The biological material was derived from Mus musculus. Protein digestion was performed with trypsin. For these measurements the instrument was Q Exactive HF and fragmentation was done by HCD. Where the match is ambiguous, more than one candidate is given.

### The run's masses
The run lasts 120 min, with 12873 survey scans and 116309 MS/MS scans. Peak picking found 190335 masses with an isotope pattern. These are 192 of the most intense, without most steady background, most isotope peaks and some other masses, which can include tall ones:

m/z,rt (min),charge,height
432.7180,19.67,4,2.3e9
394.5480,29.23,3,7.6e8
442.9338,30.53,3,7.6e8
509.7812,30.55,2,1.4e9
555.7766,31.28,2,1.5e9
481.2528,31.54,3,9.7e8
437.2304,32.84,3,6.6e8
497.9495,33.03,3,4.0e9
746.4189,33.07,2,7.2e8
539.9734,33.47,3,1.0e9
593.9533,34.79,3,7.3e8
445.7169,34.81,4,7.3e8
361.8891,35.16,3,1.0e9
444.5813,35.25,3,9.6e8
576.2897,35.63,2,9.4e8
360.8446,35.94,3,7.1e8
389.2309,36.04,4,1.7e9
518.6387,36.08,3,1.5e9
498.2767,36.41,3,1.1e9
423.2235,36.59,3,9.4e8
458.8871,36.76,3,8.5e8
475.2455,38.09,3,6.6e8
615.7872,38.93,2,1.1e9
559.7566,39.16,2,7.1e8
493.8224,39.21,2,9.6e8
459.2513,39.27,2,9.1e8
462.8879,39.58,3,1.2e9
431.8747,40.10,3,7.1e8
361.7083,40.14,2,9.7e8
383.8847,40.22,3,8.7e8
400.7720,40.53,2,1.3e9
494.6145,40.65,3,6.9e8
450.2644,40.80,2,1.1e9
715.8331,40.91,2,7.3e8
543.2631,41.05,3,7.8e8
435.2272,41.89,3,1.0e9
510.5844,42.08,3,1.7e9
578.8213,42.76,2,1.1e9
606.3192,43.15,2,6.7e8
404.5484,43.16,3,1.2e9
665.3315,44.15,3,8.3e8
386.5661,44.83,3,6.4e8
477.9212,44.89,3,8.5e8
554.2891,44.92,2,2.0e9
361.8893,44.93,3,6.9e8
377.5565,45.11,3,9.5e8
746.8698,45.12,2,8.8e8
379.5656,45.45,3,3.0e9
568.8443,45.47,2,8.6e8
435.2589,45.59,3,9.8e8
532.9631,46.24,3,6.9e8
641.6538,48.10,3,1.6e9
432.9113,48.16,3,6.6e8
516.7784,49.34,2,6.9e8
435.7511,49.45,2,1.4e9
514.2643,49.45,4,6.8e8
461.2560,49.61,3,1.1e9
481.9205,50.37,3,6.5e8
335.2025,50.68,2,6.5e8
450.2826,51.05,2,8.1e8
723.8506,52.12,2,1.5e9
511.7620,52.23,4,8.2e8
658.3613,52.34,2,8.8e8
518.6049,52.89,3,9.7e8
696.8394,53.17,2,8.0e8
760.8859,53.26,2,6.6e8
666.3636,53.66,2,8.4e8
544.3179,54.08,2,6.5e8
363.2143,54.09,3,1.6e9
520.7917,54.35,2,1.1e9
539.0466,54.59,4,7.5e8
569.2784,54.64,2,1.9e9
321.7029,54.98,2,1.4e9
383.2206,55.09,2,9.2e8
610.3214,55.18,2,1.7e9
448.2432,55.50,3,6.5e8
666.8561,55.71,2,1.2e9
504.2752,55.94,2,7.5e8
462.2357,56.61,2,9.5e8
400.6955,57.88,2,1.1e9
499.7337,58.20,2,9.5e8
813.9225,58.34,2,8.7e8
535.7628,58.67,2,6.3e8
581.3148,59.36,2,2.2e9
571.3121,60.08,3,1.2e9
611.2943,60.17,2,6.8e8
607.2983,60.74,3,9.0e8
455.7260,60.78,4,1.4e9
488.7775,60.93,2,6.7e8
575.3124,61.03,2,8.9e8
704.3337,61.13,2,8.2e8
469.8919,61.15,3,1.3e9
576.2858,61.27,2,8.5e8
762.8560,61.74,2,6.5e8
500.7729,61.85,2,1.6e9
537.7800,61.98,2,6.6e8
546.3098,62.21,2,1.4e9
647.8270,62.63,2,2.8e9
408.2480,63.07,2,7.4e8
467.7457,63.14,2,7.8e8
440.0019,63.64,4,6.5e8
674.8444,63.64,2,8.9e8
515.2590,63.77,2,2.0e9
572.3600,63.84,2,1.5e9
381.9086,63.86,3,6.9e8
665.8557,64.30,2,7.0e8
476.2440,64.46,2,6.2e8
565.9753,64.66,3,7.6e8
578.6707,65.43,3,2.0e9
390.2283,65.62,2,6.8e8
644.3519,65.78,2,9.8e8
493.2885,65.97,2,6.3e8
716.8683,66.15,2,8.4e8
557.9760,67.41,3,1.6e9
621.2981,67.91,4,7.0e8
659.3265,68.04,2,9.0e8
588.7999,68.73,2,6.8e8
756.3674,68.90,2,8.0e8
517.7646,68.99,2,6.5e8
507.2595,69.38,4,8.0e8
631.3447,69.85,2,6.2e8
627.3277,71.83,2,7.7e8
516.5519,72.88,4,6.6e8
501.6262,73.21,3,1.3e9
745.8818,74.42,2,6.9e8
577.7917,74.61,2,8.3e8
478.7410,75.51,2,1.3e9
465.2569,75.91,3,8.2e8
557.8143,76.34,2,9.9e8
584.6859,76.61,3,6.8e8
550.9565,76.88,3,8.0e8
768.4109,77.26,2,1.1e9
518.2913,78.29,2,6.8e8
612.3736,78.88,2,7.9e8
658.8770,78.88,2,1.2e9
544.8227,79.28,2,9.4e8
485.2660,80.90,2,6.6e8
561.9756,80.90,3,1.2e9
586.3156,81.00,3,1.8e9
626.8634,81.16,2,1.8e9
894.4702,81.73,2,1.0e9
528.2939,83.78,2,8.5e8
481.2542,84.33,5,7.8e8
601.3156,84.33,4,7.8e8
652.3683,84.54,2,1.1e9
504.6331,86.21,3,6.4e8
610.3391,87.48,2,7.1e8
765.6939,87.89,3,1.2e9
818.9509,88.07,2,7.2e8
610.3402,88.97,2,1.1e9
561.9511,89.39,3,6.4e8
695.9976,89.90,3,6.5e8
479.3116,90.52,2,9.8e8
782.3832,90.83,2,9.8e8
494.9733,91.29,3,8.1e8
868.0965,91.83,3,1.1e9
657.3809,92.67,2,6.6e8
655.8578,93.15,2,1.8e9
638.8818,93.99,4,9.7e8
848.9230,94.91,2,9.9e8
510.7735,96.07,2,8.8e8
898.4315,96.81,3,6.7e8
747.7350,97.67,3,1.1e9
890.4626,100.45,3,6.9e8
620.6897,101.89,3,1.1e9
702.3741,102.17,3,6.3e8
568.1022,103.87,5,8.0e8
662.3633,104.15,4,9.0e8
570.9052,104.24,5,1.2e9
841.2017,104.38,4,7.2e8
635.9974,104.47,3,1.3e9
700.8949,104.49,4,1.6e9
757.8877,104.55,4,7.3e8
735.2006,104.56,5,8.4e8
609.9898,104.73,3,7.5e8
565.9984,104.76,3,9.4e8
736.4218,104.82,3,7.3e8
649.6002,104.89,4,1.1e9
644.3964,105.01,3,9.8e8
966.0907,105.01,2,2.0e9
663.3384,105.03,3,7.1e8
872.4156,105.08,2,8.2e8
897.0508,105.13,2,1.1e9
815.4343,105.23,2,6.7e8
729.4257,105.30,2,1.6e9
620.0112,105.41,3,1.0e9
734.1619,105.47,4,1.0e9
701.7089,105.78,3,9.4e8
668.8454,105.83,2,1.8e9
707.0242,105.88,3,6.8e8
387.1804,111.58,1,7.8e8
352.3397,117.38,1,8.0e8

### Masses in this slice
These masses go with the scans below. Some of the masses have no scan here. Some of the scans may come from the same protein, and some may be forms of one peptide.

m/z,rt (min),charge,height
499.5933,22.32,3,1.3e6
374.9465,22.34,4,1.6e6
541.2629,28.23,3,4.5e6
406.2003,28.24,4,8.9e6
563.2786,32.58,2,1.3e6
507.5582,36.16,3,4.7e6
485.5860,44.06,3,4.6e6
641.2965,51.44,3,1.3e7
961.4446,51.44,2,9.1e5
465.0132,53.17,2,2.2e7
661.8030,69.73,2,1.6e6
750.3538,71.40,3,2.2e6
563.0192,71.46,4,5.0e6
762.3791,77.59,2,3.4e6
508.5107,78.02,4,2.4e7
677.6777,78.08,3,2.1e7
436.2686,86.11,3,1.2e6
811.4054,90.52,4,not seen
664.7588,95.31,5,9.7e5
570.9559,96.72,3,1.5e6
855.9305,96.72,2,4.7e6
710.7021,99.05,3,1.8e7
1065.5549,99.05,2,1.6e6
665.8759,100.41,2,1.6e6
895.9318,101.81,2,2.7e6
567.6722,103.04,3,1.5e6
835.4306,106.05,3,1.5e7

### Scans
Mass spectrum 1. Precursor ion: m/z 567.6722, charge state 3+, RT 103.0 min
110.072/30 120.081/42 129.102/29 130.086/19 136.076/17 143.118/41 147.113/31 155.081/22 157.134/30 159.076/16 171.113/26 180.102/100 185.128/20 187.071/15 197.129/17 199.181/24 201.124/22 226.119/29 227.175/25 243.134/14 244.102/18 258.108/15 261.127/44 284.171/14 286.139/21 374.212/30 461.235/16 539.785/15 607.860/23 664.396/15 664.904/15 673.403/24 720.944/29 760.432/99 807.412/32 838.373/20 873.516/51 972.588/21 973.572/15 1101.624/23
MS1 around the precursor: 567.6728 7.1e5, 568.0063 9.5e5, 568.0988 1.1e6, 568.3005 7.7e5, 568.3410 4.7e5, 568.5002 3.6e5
Top hit: LM[Oxidation]LLLEVISGERLAK
How sure: very high
Lower-ranked matches: none
Fragment assignments: {"y1-H2O": 129.102, "y1-NH3": 130.086, "y1": 147.113, "b2-CH4SO": 197.129, "y2-NH3": 201.124, "b2": 261.127, "b3": 374.212, "y11^2": 607.860, "y12^2": 664.396, "y12^2 isotope": 664.904, "y6": 673.403, "y13^2": 720.944, "y7": 760.432, "y8": 873.516, "y9": 972.588, "y10": 1101.624}

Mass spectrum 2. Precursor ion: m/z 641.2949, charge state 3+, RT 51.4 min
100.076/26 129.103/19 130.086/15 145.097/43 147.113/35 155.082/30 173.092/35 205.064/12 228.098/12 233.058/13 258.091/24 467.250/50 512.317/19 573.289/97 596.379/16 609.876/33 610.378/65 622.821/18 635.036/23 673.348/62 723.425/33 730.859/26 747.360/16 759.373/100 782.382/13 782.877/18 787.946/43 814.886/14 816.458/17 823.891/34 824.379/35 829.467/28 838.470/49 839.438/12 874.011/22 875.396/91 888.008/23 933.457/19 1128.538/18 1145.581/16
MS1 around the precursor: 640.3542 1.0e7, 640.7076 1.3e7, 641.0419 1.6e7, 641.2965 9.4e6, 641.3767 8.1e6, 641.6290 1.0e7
Top hit: ATCEGDTVPDFQETRPR
How sure: very high
Lower-ranked matches: none
Fragment assignments: {"a2": 145.097, "b2-H2O": 155.082, "b2": 173.092, "int(TC)": 205.064, "int(CE)": 233.058, "b3-H2O": 258.091, "y7^2": 467.250, "y9^2": 573.289, "y10^2": 622.821, "y11^2": 673.348, "y12^2": 730.859, "y13^2": 759.373, "y14-H2O^2": 814.886, "y14^2": 823.891, "y15^2": 875.396, "y9-NH3": 1128.538, "y9": 1145.581}

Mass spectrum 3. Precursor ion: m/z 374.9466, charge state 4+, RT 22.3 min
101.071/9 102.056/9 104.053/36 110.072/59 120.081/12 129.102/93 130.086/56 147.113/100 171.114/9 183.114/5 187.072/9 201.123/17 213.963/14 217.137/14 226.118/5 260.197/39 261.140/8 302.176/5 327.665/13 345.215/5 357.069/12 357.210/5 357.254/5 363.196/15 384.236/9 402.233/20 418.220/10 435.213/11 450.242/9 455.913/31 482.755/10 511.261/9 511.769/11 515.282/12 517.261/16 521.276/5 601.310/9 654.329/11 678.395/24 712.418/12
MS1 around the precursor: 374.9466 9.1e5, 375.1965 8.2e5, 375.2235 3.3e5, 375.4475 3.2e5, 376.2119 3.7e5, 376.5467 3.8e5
Top hit: MIRNISQHDGPTK
How sure: very high
Lower-ranked matches: none
Fragment assignments: {"Imm-Q": 101.071, "Imm-M": 104.053, "Imm-H": 110.072, "y1-H2O": 129.102, "y1-NH3": 130.086, "y1": 147.113, "b3^2": 201.123, "a2": 217.137, "y6^2": 327.665, "y3": 345.215, "int(IRN)": 384.236, "y4": 402.233, "y11^3": 418.220, "y8^2": 435.213, "y12^3": 455.913, "y9-H2O^2": 482.755, "b4": 515.282, "y5": 517.261, "y6": 654.329}

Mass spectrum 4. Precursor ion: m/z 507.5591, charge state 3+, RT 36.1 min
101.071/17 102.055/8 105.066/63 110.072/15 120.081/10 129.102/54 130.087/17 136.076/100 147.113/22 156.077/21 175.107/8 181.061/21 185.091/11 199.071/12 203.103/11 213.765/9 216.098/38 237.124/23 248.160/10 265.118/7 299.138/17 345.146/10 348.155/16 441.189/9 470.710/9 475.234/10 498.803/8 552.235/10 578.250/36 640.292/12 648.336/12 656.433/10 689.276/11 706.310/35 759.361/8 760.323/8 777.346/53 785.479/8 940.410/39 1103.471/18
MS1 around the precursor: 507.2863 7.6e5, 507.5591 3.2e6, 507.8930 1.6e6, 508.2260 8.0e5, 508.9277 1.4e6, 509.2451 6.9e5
Top hit: SQTTYYAQCYRH
How sure: very high
Lower-ranked matches: none
Fragment assignments: {"Imm-Q": 101.071, "Imm-H": 110.072, "Imm-Y": 136.076, "y1": 156.077, "int(TT-CO)": 175.107, "int(TT-H2O)": 185.091, "b2-NH3": 199.071, "int(TT)": 203.103, "b2": 216.098, "int(TY-CO)": 237.124, "int(TY)": 265.118, "b3-H2O": 299.138, "y5-NH3^2": 345.146, "y7^2": 470.710, "y8^2": 552.235, "y4": 578.250, "y5-NH3": 689.276, "y5": 706.310, "y6-NH3": 760.323, "y6": 777.346, "y7": 940.410, "y8": 1103.471}

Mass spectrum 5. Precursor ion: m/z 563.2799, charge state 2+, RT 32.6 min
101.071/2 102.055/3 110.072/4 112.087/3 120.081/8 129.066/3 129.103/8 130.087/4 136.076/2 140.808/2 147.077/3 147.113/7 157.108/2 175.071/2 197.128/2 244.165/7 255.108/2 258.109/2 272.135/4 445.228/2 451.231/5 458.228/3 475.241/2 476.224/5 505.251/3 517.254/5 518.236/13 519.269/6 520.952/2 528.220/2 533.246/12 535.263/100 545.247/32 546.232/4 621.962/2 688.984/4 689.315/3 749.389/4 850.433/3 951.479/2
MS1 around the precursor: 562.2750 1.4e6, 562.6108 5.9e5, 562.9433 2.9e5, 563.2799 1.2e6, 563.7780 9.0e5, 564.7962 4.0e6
Top hit: no peptide assigned

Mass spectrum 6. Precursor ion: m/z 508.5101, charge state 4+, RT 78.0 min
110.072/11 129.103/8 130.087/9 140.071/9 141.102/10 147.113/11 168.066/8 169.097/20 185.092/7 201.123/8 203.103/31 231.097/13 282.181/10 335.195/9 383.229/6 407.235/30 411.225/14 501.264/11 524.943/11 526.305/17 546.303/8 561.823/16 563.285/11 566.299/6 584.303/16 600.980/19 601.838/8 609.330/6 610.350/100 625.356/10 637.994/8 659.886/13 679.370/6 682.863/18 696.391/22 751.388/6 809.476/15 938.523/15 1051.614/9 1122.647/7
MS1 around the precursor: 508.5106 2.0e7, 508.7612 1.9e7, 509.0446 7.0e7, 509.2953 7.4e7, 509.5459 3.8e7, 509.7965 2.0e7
Top hit: TELDAHFENLLARADSTK
How sure: high
Lower-ranked matches: none
Fragment assignments: {"Imm-H": 110.072, "y1-H2O": 129.103, "y1-NH3": 130.087, "y1": 147.113, "a2": 203.103, "b2": 231.097, "y3": 335.195, "y13^3": 501.264, "y14^3": 524.943, "y15^3": 563.285, "y16^3": 600.980, "y11^2": 609.330, "y12^2": 682.863, "y13^2": 751.388}

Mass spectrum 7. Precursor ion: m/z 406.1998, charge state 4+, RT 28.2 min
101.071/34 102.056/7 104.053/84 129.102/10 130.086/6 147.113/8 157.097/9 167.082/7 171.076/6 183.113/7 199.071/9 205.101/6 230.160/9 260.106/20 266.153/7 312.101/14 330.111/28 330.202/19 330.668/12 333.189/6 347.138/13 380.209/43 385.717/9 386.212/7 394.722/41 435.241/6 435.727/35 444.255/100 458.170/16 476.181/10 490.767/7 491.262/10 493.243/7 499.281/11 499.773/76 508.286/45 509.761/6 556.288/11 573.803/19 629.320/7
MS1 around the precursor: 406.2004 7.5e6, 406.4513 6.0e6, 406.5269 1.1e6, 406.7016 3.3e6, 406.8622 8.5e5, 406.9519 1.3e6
Top hit: ESMQMQVEAERRK
How sure: very high
Lower-ranked matches: none
Fragment assignments: {"Imm-Q": 101.071, "a1": 102.056, "Imm-M": 104.053, "y1-H2O": 129.102, "y1-NH3": 130.086, "y1": 147.113, "b2-H2O": 199.071, "y3^2": 230.160, "int(MQ)": 260.106, "b3-H2O": 330.111, "y5^2": 330.202, "int(SMQ)": 347.138, "y6-H2O^2": 385.717, "y6-NH3^2": 386.212, "y6^2": 394.722, "y7^2": 444.255, "b4-H2O": 458.170, "b4": 476.181, "y8-H2O^2": 499.281, "y8-NH3^2": 499.773, "y8^2": 508.286, "y9^2": 573.803, "y10-NH3^2": 629.320}

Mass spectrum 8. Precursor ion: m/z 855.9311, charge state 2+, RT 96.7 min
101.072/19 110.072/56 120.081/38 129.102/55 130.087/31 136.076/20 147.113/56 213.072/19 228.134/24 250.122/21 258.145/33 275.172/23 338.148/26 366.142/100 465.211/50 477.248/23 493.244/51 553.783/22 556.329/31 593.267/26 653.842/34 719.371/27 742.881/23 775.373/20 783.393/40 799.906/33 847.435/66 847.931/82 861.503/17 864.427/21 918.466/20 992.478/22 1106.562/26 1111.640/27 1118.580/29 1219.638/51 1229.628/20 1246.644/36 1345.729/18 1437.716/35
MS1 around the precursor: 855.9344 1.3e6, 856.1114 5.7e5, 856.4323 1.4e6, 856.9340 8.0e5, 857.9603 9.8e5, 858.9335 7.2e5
Top hit: [Acetyl]-ADHVQSLAQLENLCK
How sure: very high
Lower-ranked matches: none
Fragment assignments: {"Imm-Q": 101.072, "Imm-H": 110.072, "y1-H2O": 129.102, "y1-NH3": 130.087, "y1": 147.113, "int(VQ)": 228.134, "y2": 250.122, "a3": 338.148, "b3": 366.142, "b4": 465.211, "y4": 477.248, "b5": 593.267, "y6": 719.371, "b7-H2O": 775.373, "y7": 847.435, "b8": 864.427, "y8": 918.466, "b9": 992.478, "y10": 1118.580, "y11-NH3": 1229.628, "y11": 1246.644, "y12": 1345.729}

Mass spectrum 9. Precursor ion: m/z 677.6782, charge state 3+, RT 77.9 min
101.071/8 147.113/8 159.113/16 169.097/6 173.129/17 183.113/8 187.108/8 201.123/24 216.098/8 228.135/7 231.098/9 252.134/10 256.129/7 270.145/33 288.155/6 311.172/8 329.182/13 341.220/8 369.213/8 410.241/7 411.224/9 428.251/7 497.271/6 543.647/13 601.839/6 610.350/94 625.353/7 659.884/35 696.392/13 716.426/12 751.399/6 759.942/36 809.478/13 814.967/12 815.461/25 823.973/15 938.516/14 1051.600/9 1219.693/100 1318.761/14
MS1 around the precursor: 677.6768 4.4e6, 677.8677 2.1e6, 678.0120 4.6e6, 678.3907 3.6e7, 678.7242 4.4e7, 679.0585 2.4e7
The same neutral mass as scan 6, in a different charge state and at about the same time. Recurring here: scan 6's b2, y1 and y13^2.
Top hit: TELDAHFENLLARADSTK
How sure: low
Lower-ranked matches: none
Fragment assignments: {"y1": 147.113, "b2": 231.098, "y13^2": 751.399}

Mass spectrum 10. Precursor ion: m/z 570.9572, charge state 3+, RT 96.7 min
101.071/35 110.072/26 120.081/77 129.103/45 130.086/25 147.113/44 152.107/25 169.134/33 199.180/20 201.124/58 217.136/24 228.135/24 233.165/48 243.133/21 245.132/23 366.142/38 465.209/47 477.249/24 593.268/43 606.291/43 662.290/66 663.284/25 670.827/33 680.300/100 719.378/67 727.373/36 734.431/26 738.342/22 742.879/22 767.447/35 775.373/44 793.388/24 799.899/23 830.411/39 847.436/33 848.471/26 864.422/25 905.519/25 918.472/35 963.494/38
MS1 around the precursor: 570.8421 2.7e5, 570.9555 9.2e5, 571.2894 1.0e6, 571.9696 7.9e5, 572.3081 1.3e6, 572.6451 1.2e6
The same neutral mass as scan 8, in a different charge state and at about the same time. The peaks in common include scan 8's b4, b5, b8, y1, y4, y6, y7 and y8.
Top hit: [Acetyl]-ADHVQSLAQLENLCK
How sure: very high
Lower-ranked matches: none
Fragment assignments: {"Imm-Q": 101.071, "Imm-H": 110.072, "y1-H2O": 129.103, "y1-NH3": 130.086, "y1": 147.113, "int(SL)": 201.124, "int(VQ)": 228.135, "int(LE)": 243.133, "b3": 366.142, "b4": 465.209, "y4": 477.249, "b5": 593.268, "y5": 606.291, "b6-H2O": 662.290, "b6": 680.300, "y6": 719.378, "b7-H2O": 775.373, "b7": 793.388, "y7-NH3": 830.411, "y7": 847.436, "b8": 864.422, "y8": 918.472}

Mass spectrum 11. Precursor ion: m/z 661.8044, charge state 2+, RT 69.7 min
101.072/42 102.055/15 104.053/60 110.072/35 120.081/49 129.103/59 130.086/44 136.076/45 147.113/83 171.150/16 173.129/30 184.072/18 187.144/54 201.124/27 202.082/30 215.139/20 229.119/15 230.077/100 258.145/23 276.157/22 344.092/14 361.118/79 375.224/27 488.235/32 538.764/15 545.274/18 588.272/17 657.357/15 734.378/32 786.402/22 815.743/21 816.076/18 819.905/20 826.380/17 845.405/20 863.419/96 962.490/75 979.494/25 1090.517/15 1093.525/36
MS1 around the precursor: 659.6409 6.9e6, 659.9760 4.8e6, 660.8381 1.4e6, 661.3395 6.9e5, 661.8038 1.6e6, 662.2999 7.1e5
Top hit: NDMVEMDIVEK
How sure: very high
Lower-ranked matches: none
Fragment assignments: {"Imm-E": 102.055, "Imm-M": 104.053, "y1-H2O": 129.103, "y1-NH3": 130.086, "y1": 147.113, "int(VE-CO)": 201.124, "a2": 202.082, "int(VE)": 229.119, "b2": 230.077, "y2-H2O": 258.145, "y2": 276.157, "b3-NH3": 344.092, "b3": 361.118, "y3": 375.224, "y6": 734.378, "y7-H2O": 845.405, "y7": 863.419, "y8": 962.490, "y9": 1093.525}

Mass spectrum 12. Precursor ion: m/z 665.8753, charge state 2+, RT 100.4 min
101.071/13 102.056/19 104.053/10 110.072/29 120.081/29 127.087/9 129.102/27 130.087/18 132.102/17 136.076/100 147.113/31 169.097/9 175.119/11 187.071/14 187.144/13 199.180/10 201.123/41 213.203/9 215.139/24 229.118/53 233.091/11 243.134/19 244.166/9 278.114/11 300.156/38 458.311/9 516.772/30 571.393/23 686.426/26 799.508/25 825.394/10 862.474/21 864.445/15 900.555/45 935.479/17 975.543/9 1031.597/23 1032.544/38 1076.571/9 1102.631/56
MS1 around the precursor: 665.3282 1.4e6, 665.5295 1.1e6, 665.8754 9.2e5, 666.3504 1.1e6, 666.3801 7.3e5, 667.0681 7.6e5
Top hit: VEAMTLDLAVLR
How sure: very high
Lower-ranked matches: none
Fragment assignments: {"Imm-E": 102.056, "Imm-M": 104.053, "y1": 175.119, "a2": 201.123, "b2": 229.118, "b3": 300.156, "y4": 458.311, "y5": 571.393, "y6": 686.426, "y7": 799.508, "y8": 900.555, "y9": 1031.597, "y10": 1102.631}

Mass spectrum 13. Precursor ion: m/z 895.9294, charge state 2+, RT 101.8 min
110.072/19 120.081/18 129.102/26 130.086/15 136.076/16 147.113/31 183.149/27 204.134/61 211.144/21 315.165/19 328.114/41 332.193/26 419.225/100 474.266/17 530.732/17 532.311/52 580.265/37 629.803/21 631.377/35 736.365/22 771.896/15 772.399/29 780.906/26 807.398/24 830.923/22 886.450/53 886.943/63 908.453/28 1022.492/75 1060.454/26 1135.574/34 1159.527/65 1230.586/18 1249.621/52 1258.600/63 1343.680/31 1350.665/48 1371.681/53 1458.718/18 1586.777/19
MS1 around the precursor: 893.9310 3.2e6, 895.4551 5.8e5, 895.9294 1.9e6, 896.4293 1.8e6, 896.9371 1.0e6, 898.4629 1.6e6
Top hit: DDPLTNLNTAFDVAER
How sure: very high
Lower-ranked matches: none
Fragment assignments: {"Imm-F": 120.081, "b3": 328.114, "y4": 474.266, "y6": 736.365, "y14-H2O^2": 771.896, "y14-NH3^2": 772.399, "y14^2": 780.906, "y7": 807.398, "y8": 908.453, "y9": 1022.492, "y10": 1135.574, "y11": 1249.621, "y12": 1350.665}

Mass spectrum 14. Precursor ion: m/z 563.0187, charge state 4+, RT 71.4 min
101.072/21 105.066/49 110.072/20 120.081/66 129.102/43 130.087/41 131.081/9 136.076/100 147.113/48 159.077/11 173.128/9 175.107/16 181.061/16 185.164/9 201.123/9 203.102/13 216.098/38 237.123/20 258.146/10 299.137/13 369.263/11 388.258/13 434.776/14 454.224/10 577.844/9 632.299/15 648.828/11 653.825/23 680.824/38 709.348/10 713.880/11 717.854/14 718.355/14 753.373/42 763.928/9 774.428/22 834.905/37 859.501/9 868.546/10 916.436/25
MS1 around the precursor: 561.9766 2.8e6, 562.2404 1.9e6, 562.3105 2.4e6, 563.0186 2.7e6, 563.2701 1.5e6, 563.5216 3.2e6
Against scan 4, this peptide measures about 728.39 Da heavier. The peaks in common include scan 4's b2. Shifted by that mass, divided by the ion's charge: scan 4's y7^2 to 834.905 (y13^2 here), y8^2 to 916.436 (y14^2 here).
Top hit: SQTTYYAQCYRHMLDLQK
How sure: high
Lower-ranked matches: none
Fragment assignments: {"Imm-Q": 101.072, "Imm-H": 110.072, "y1-H2O": 129.102, "y1-NH3": 130.087, "Imm-Y": 136.076, "y1": 147.113, "int(TT-CO)": 175.107, "int(TT)": 203.102, "b2": 216.098, "y2-NH3": 258.146, "b3-H2O": 299.137, "y3": 388.258, "y10^2": 653.825, "y11^2": 717.854, "y11^2 isotope": 718.355, "y12^2": 753.373, "y13^2": 834.905, "y14^2": 916.436}

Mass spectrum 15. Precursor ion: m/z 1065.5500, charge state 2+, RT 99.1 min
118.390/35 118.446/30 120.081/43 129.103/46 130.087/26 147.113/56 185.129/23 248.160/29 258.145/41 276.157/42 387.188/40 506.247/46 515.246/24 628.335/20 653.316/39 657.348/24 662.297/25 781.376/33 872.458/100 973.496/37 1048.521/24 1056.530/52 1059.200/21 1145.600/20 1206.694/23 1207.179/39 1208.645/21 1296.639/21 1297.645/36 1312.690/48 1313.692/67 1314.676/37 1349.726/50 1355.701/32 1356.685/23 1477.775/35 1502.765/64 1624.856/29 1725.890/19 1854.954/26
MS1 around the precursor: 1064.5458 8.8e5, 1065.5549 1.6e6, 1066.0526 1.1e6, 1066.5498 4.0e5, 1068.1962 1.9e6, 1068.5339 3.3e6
Top hit: LASDAGIFFTRAVQFTEEK
How sure: very high
Lower-ranked matches: none
Fragment assignments: {"Imm-F": 120.081, "y1-H2O": 129.103, "y1-NH3": 130.087, "y1": 147.113, "b2": 185.129, "y2-H2O": 258.145, "y2": 276.157, "b4": 387.188, "y4": 506.247, "b6": 515.246, "b7": 628.335, "y5": 653.316, "y6": 781.376, "y15^2": 872.458, "y17^2": 973.496, "y10": 1208.645, "b13": 1349.726, "y11": 1355.701, "b14": 1477.775, "y12": 1502.765, "b15": 1624.856, "b16": 1725.890, "b17": 1854.954}

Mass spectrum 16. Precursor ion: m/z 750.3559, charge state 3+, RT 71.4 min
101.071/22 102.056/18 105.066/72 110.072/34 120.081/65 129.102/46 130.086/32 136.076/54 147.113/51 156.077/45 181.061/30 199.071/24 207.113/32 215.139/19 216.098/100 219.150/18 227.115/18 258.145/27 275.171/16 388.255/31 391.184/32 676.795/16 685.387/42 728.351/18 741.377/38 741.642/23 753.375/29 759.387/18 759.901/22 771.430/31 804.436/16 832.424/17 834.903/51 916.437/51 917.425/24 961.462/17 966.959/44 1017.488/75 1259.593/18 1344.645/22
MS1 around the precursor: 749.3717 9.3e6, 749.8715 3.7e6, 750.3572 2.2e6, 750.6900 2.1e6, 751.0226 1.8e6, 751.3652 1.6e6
Same neutral mass as scan 14, in a different charge state and at about the same time. Recurring here: that scan's b2, y1, y3, y12^2, y13^2 and y14^2.
Top hit: SQTTYYAQCYRHMLDLQK
How sure: high
Lower-ranked matches: none
Fragment assignments: {"Imm-Q": 101.071, "Imm-H": 110.072, "y1-H2O": 129.102, "y1-NH3": 130.086, "Imm-Y": 136.076, "y1": 147.113, "b2-NH3": 199.071, "b2": 216.098, "y2-NH3": 258.145, "y2": 275.171, "y3": 388.255, "y12^2": 753.375, "y13^2": 834.903, "y14^2": 916.437, "y15^2": 966.959, "y16^2": 1017.488}

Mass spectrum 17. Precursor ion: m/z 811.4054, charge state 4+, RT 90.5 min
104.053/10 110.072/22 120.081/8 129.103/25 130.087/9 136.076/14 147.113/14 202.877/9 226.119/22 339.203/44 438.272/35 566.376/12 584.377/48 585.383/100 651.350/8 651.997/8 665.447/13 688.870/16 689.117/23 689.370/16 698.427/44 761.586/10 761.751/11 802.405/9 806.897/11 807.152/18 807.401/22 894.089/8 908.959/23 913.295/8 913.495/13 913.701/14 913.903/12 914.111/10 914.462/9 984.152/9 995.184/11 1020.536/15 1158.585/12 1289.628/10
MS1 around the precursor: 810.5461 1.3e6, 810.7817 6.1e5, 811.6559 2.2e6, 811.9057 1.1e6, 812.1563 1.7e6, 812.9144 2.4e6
Top hit: MEEIGRISIEMHGTLEDQLSHLRQYEK
How sure: low
Lower-ranked matches: none
Fragment assignments: {"Imm-M": 104.053, "Imm-H": 110.072, "y1-H2O": 129.103, "y1-NH3": 130.087, "Imm-Y": 136.076, "y1": 147.113, "y10^2": 651.350, "y16^3": 651.997, "precursor-H2O^4": 806.897, "precursor-NH3^4": 807.152, "precursor-NH3^4 isotope": 807.401, "y15^2": 908.959, "b10": 1158.585, "b11": 1289.628}

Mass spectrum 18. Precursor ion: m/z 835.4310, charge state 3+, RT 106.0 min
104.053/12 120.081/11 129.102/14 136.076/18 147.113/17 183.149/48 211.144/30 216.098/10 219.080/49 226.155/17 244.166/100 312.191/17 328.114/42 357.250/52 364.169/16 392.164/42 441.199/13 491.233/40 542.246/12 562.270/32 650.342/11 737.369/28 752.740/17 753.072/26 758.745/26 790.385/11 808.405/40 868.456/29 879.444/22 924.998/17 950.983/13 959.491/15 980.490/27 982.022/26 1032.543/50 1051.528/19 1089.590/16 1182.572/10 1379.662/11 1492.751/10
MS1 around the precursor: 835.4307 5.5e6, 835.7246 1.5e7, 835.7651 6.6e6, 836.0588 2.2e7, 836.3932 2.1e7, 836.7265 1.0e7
Top hit: DDPLTNLNTAFDVAERFLDIPK
How sure: high
Lower-ranked matches: none
Fragment assignments: {"Imm-F": 120.081, "y1-H2O": 129.102, "y1": 147.113, "y2-H2O": 226.155, "y2": 244.166, "int(PLT)": 312.191, "b3": 328.114, "y3": 357.250, "b4": 441.199, "b5": 542.246, "y20^3": 758.745, "y15^2": 868.456, "y16^2": 924.998, "y17^2": 982.022, "y18^2": 1032.543}

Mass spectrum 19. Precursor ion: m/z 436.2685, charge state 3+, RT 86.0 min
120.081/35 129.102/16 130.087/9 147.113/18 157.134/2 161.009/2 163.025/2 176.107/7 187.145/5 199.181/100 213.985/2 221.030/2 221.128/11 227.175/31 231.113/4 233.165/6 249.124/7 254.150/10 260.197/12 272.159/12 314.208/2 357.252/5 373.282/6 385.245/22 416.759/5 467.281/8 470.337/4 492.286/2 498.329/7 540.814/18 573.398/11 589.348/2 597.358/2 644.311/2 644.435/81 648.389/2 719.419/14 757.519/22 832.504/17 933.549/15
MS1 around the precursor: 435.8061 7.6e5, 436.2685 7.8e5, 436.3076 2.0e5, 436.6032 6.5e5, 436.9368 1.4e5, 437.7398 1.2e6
Top hit: LLFTLARPFTK
How sure: very high
Lower-ranked matches: none
Fragment assignments: {"Imm-F": 120.081, "y1-H2O": 129.102, "y1-NH3": 130.087, "y1": 147.113, "a2": 199.181, "int(FT-CO)": 221.128, "b2": 227.175, "int(FT-H2O)": 231.113, "int(FT)": 249.124, "y7^2": 416.759, "y8^2": 467.281, "y4": 492.286, "y9^2": 540.814, "y10^2": 597.358, "y5": 648.389, "y6": 719.419, "y7": 832.504, "y8": 933.549}

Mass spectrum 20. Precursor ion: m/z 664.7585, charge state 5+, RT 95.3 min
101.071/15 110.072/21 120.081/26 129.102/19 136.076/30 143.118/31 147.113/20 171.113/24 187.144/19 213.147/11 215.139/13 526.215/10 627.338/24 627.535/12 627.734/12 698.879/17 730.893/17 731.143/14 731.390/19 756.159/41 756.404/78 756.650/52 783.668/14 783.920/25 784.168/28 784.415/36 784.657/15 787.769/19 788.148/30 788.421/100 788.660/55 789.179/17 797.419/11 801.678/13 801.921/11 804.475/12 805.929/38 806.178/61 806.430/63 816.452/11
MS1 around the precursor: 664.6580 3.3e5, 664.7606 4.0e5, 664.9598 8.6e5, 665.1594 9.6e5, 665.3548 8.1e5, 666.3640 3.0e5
Top hit: VAQTEFDRQAEVTRLLLEGISSTHVNHLR
How sure: low
Lower-ranked matches: none
Fragment assignments: {"Imm-Q": 101.071, "Imm-H": 110.072, "Imm-F": 120.081, "a2": 143.118, "b2": 171.113, "y14^2": 788.421}

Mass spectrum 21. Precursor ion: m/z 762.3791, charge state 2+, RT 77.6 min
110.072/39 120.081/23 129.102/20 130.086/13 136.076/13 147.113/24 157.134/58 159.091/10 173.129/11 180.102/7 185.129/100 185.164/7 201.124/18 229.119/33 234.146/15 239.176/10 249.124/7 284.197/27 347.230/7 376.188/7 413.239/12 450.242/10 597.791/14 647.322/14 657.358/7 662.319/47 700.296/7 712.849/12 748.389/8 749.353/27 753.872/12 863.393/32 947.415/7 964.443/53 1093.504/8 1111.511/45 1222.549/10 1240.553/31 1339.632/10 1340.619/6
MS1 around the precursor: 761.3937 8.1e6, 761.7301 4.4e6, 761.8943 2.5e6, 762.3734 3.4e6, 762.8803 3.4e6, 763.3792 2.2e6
Top hit: ALVEFTNSPDCLSK
How sure: very high
Lower-ranked matches: none
Fragment assignments: {"Imm-F": 120.081, "y1-H2O": 129.102, "y1-NH3": 130.086, "y1": 147.113, "a2": 157.134, "int(LS-CO)": 173.129, "b2": 185.129, "int(LS)": 201.124, "int(VE)": 229.119, "y2": 234.146, "int(FT)": 249.124, "b3": 284.197, "y3": 347.230, "int(VEF)": 376.188, "b4": 413.239, "y4": 450.242, "y6": 662.319, "y7": 749.353, "y8": 863.393, "y9-NH3": 947.415, "y9": 964.443, "y10-H2O": 1093.504, "y10": 1111.511, "y11-H2O": 1222.549, "y11": 1240.553, "y12": 1339.632}

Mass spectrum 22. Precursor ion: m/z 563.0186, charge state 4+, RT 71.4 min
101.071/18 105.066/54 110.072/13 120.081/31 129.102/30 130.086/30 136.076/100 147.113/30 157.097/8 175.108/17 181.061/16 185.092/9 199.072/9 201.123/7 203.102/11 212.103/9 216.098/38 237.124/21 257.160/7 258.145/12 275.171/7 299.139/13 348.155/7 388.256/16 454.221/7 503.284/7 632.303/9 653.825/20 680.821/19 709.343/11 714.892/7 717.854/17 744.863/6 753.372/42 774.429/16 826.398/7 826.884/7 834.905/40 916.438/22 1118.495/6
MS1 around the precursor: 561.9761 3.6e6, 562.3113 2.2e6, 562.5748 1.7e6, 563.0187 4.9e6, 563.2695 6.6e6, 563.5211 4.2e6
Same precursor as scan 14 and at about the same time. Recurring here: that scan's b2, y1, y3, y10^2, y11^2, y12^2, y13^2 and y14^2.
Top hit: SQTTYYAQCYRHMLDLQK
How sure: very high
Lower-ranked matches: none
Fragment assignments: {"Imm-Q": 101.071, "Imm-H": 110.072, "y1-H2O": 129.102, "y1-NH3": 130.086, "Imm-Y": 136.076, "y1": 147.113, "int(TT-CO)": 175.108, "int(TT-H2O)": 185.092, "b2-NH3": 199.072, "int(TT)": 203.102, "b2": 216.098, "y2-H2O": 257.160, "y2-NH3": 258.145, "y2": 275.171, "b3-H2O": 299.139, "y3": 388.256, "y4": 503.284, "y10^2": 653.825, "y11-NH3^2": 709.343, "y11^2": 717.854, "y12-NH3^2": 744.863, "y12^2": 753.372, "y13-NH3^2": 826.398, "y13^2": 834.905, "y14^2": 916.438}

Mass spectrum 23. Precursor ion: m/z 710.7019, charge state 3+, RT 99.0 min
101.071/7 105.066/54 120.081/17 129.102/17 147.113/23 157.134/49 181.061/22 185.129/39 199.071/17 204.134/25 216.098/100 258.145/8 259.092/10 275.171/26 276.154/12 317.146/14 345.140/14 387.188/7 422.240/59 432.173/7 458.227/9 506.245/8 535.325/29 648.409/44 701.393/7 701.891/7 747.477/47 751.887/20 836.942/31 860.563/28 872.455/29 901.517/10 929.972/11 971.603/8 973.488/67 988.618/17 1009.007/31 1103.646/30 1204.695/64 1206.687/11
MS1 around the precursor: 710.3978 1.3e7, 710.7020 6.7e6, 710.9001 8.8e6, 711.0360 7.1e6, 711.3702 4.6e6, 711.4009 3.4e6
The same neutral mass as scan 15, in a different charge state and at about the same time. Shared peaks include scan 15's b2, b4, y1, y2, y4, y15^2 and y17^2.
Top hit: LASDAGIFFTRAVQFTEEK
How sure: very high
Lower-ranked matches: none
Fragment assignments: {"Imm-Q": 101.071, "Imm-F": 120.081, "y1-H2O": 129.102, "y1": 147.113, "a2": 157.134, "b2": 185.129, "y2-H2O": 258.145, "y2": 276.154, "int(ASDA)": 345.140, "b4": 387.188, "b5": 458.227, "y4": 506.245, "y12^2": 751.887, "y14^2": 836.942, "y15^2": 872.455, "y16^2": 929.972, "y17^2": 973.488, "y18^2": 1009.007}
Probably mixed in: SQTDQLVLIFAGK (2+, m/z 710.40): y2 204.134, b2 216.098, y3 275.171, b3 317.146, y4 422.240, b4 432.173, y5 535.325, y6 648.409, y7 747.477, y8 860.563, y9 988.618, y10 1103.646, y11 1204.695

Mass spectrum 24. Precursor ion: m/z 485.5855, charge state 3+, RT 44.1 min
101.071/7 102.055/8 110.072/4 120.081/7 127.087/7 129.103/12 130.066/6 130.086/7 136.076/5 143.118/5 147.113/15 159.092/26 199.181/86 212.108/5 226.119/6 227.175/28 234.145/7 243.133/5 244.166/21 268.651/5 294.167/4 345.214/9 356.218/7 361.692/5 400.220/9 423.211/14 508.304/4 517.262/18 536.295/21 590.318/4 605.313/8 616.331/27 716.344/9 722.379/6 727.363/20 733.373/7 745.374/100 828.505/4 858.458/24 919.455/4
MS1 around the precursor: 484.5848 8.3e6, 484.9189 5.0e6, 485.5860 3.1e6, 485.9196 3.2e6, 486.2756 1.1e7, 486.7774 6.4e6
Top hit: RHELWQEELSK
How sure: very high
Lower-ranked matches: none
Fragment assignments: {"Imm-Q": 101.071, "Imm-E": 102.055, "Imm-H": 110.072, "y1-H2O": 129.103, "y1-NH3": 130.086, "y1": 147.113, "Imm-W": 159.092, "b3^2": 212.108, "y2": 234.145, "b4^2": 268.651, "b2": 294.167, "b5^2": 361.692, "b3": 423.211, "b4": 536.295, "y5": 605.313, "y6-NH3": 716.344, "b5": 722.379, "y6": 733.373, "y7": 919.455}

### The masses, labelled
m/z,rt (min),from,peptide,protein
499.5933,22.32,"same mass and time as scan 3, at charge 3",MIRNISQHDGPTK,Kifap3
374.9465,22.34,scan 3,MIRNISQHDGPTK,Kifap3
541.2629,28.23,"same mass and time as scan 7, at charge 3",ESMQMQVEAERRK,Stoml2
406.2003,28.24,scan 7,ESMQMQVEAERRK,Stoml2
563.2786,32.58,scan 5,unassigned,-
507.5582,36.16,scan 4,SQTTYYAQCYRH,Sh3glb2
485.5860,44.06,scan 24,RHELWQEELSK,Kifap3
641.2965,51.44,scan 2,ATCEGDTVPDFQETRPR,a variant or close relative of Sh3glb2
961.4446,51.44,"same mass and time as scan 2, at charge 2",ATCEGDTVPDFQETRPR,a variant or close relative of Sh3glb2
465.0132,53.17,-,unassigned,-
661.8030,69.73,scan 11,NDMVEMDIVEK,Kifap3
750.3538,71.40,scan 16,SQTTYYAQCYRHMLDLQK,Sh3glb2
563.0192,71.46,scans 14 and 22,SQTTYYAQCYRHMLDLQK,Sh3glb2
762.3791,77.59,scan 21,ALVEFTNSPDCLSK,Xpo7
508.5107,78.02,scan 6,TELDAHFENLLARADSTK,Sh3glb2
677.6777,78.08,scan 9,TELDAHFENLLARADSTK (uncertain),"Sh3glb2, if the peptide is right"
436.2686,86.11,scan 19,LLFTLARPFTK,Wwox
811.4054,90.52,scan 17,MEEIGRISIEMHGTLEDQLSHLRQYEK (uncertain),"Actn1, if the peptide is right"
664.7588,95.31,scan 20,VAQTEFDRQAEVTRLLLEGISSTHVNHLR (uncertain),"Sh3glb2, if the peptide is right"
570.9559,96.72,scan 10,[Acetyl]-ADHVQSLAQLENLCK,Xpo7
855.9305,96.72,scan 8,[Acetyl]-ADHVQSLAQLENLCK,Xpo7
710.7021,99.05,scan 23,LASDAGIFFTRAVQFTEEK,Sh3glb2
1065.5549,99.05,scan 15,LASDAGIFFTRAVQFTEEK,Sh3glb2
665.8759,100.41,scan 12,VEAMTLDLAVLR,Wwox
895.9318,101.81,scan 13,DDPLTNLNTAFDVAER,Actn1
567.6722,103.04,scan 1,LM[Oxidation]LLLEVISGERLAK,Actn1
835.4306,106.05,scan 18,DDPLTNLNTAFDVAERFLDIPK,Actn1

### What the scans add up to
- Scans 1, 13 and 18: 3 peptides of Alpha-actinin-1 (Actn1, Q7TPR4). These scans cover residues 65-79 and 199-220 of its 892 residues. Scan 17 may belong here too.
- Scans 2, 4, 6, 14, 15, 16, 22 and 23: 5 peptides of Endophilin-B2 (Sh3glb2, Q8R3V5) or of its close relatives. Scans 9 and 20 may belong here too.
- Scans 3, 11 and 24: 3 peptides of Kinesin-associated protein 3 (Kifap3, P70188). These scans cover residues 233-243, 338-348 and 486-498 of its 793 residues.
- Scans 8, 10 and 21: 2 peptides of Exportin-7 (Xpo7, Q9EPK7). These scans cover residues 2-16 and 33-46 of its 1087 residues.
- Scans 12 and 19: 2 peptides of WW domain-containing oxidoreductase (Wwox, Q91WL8). These scans cover residues 177-188 and 340-350 of its 414 residues.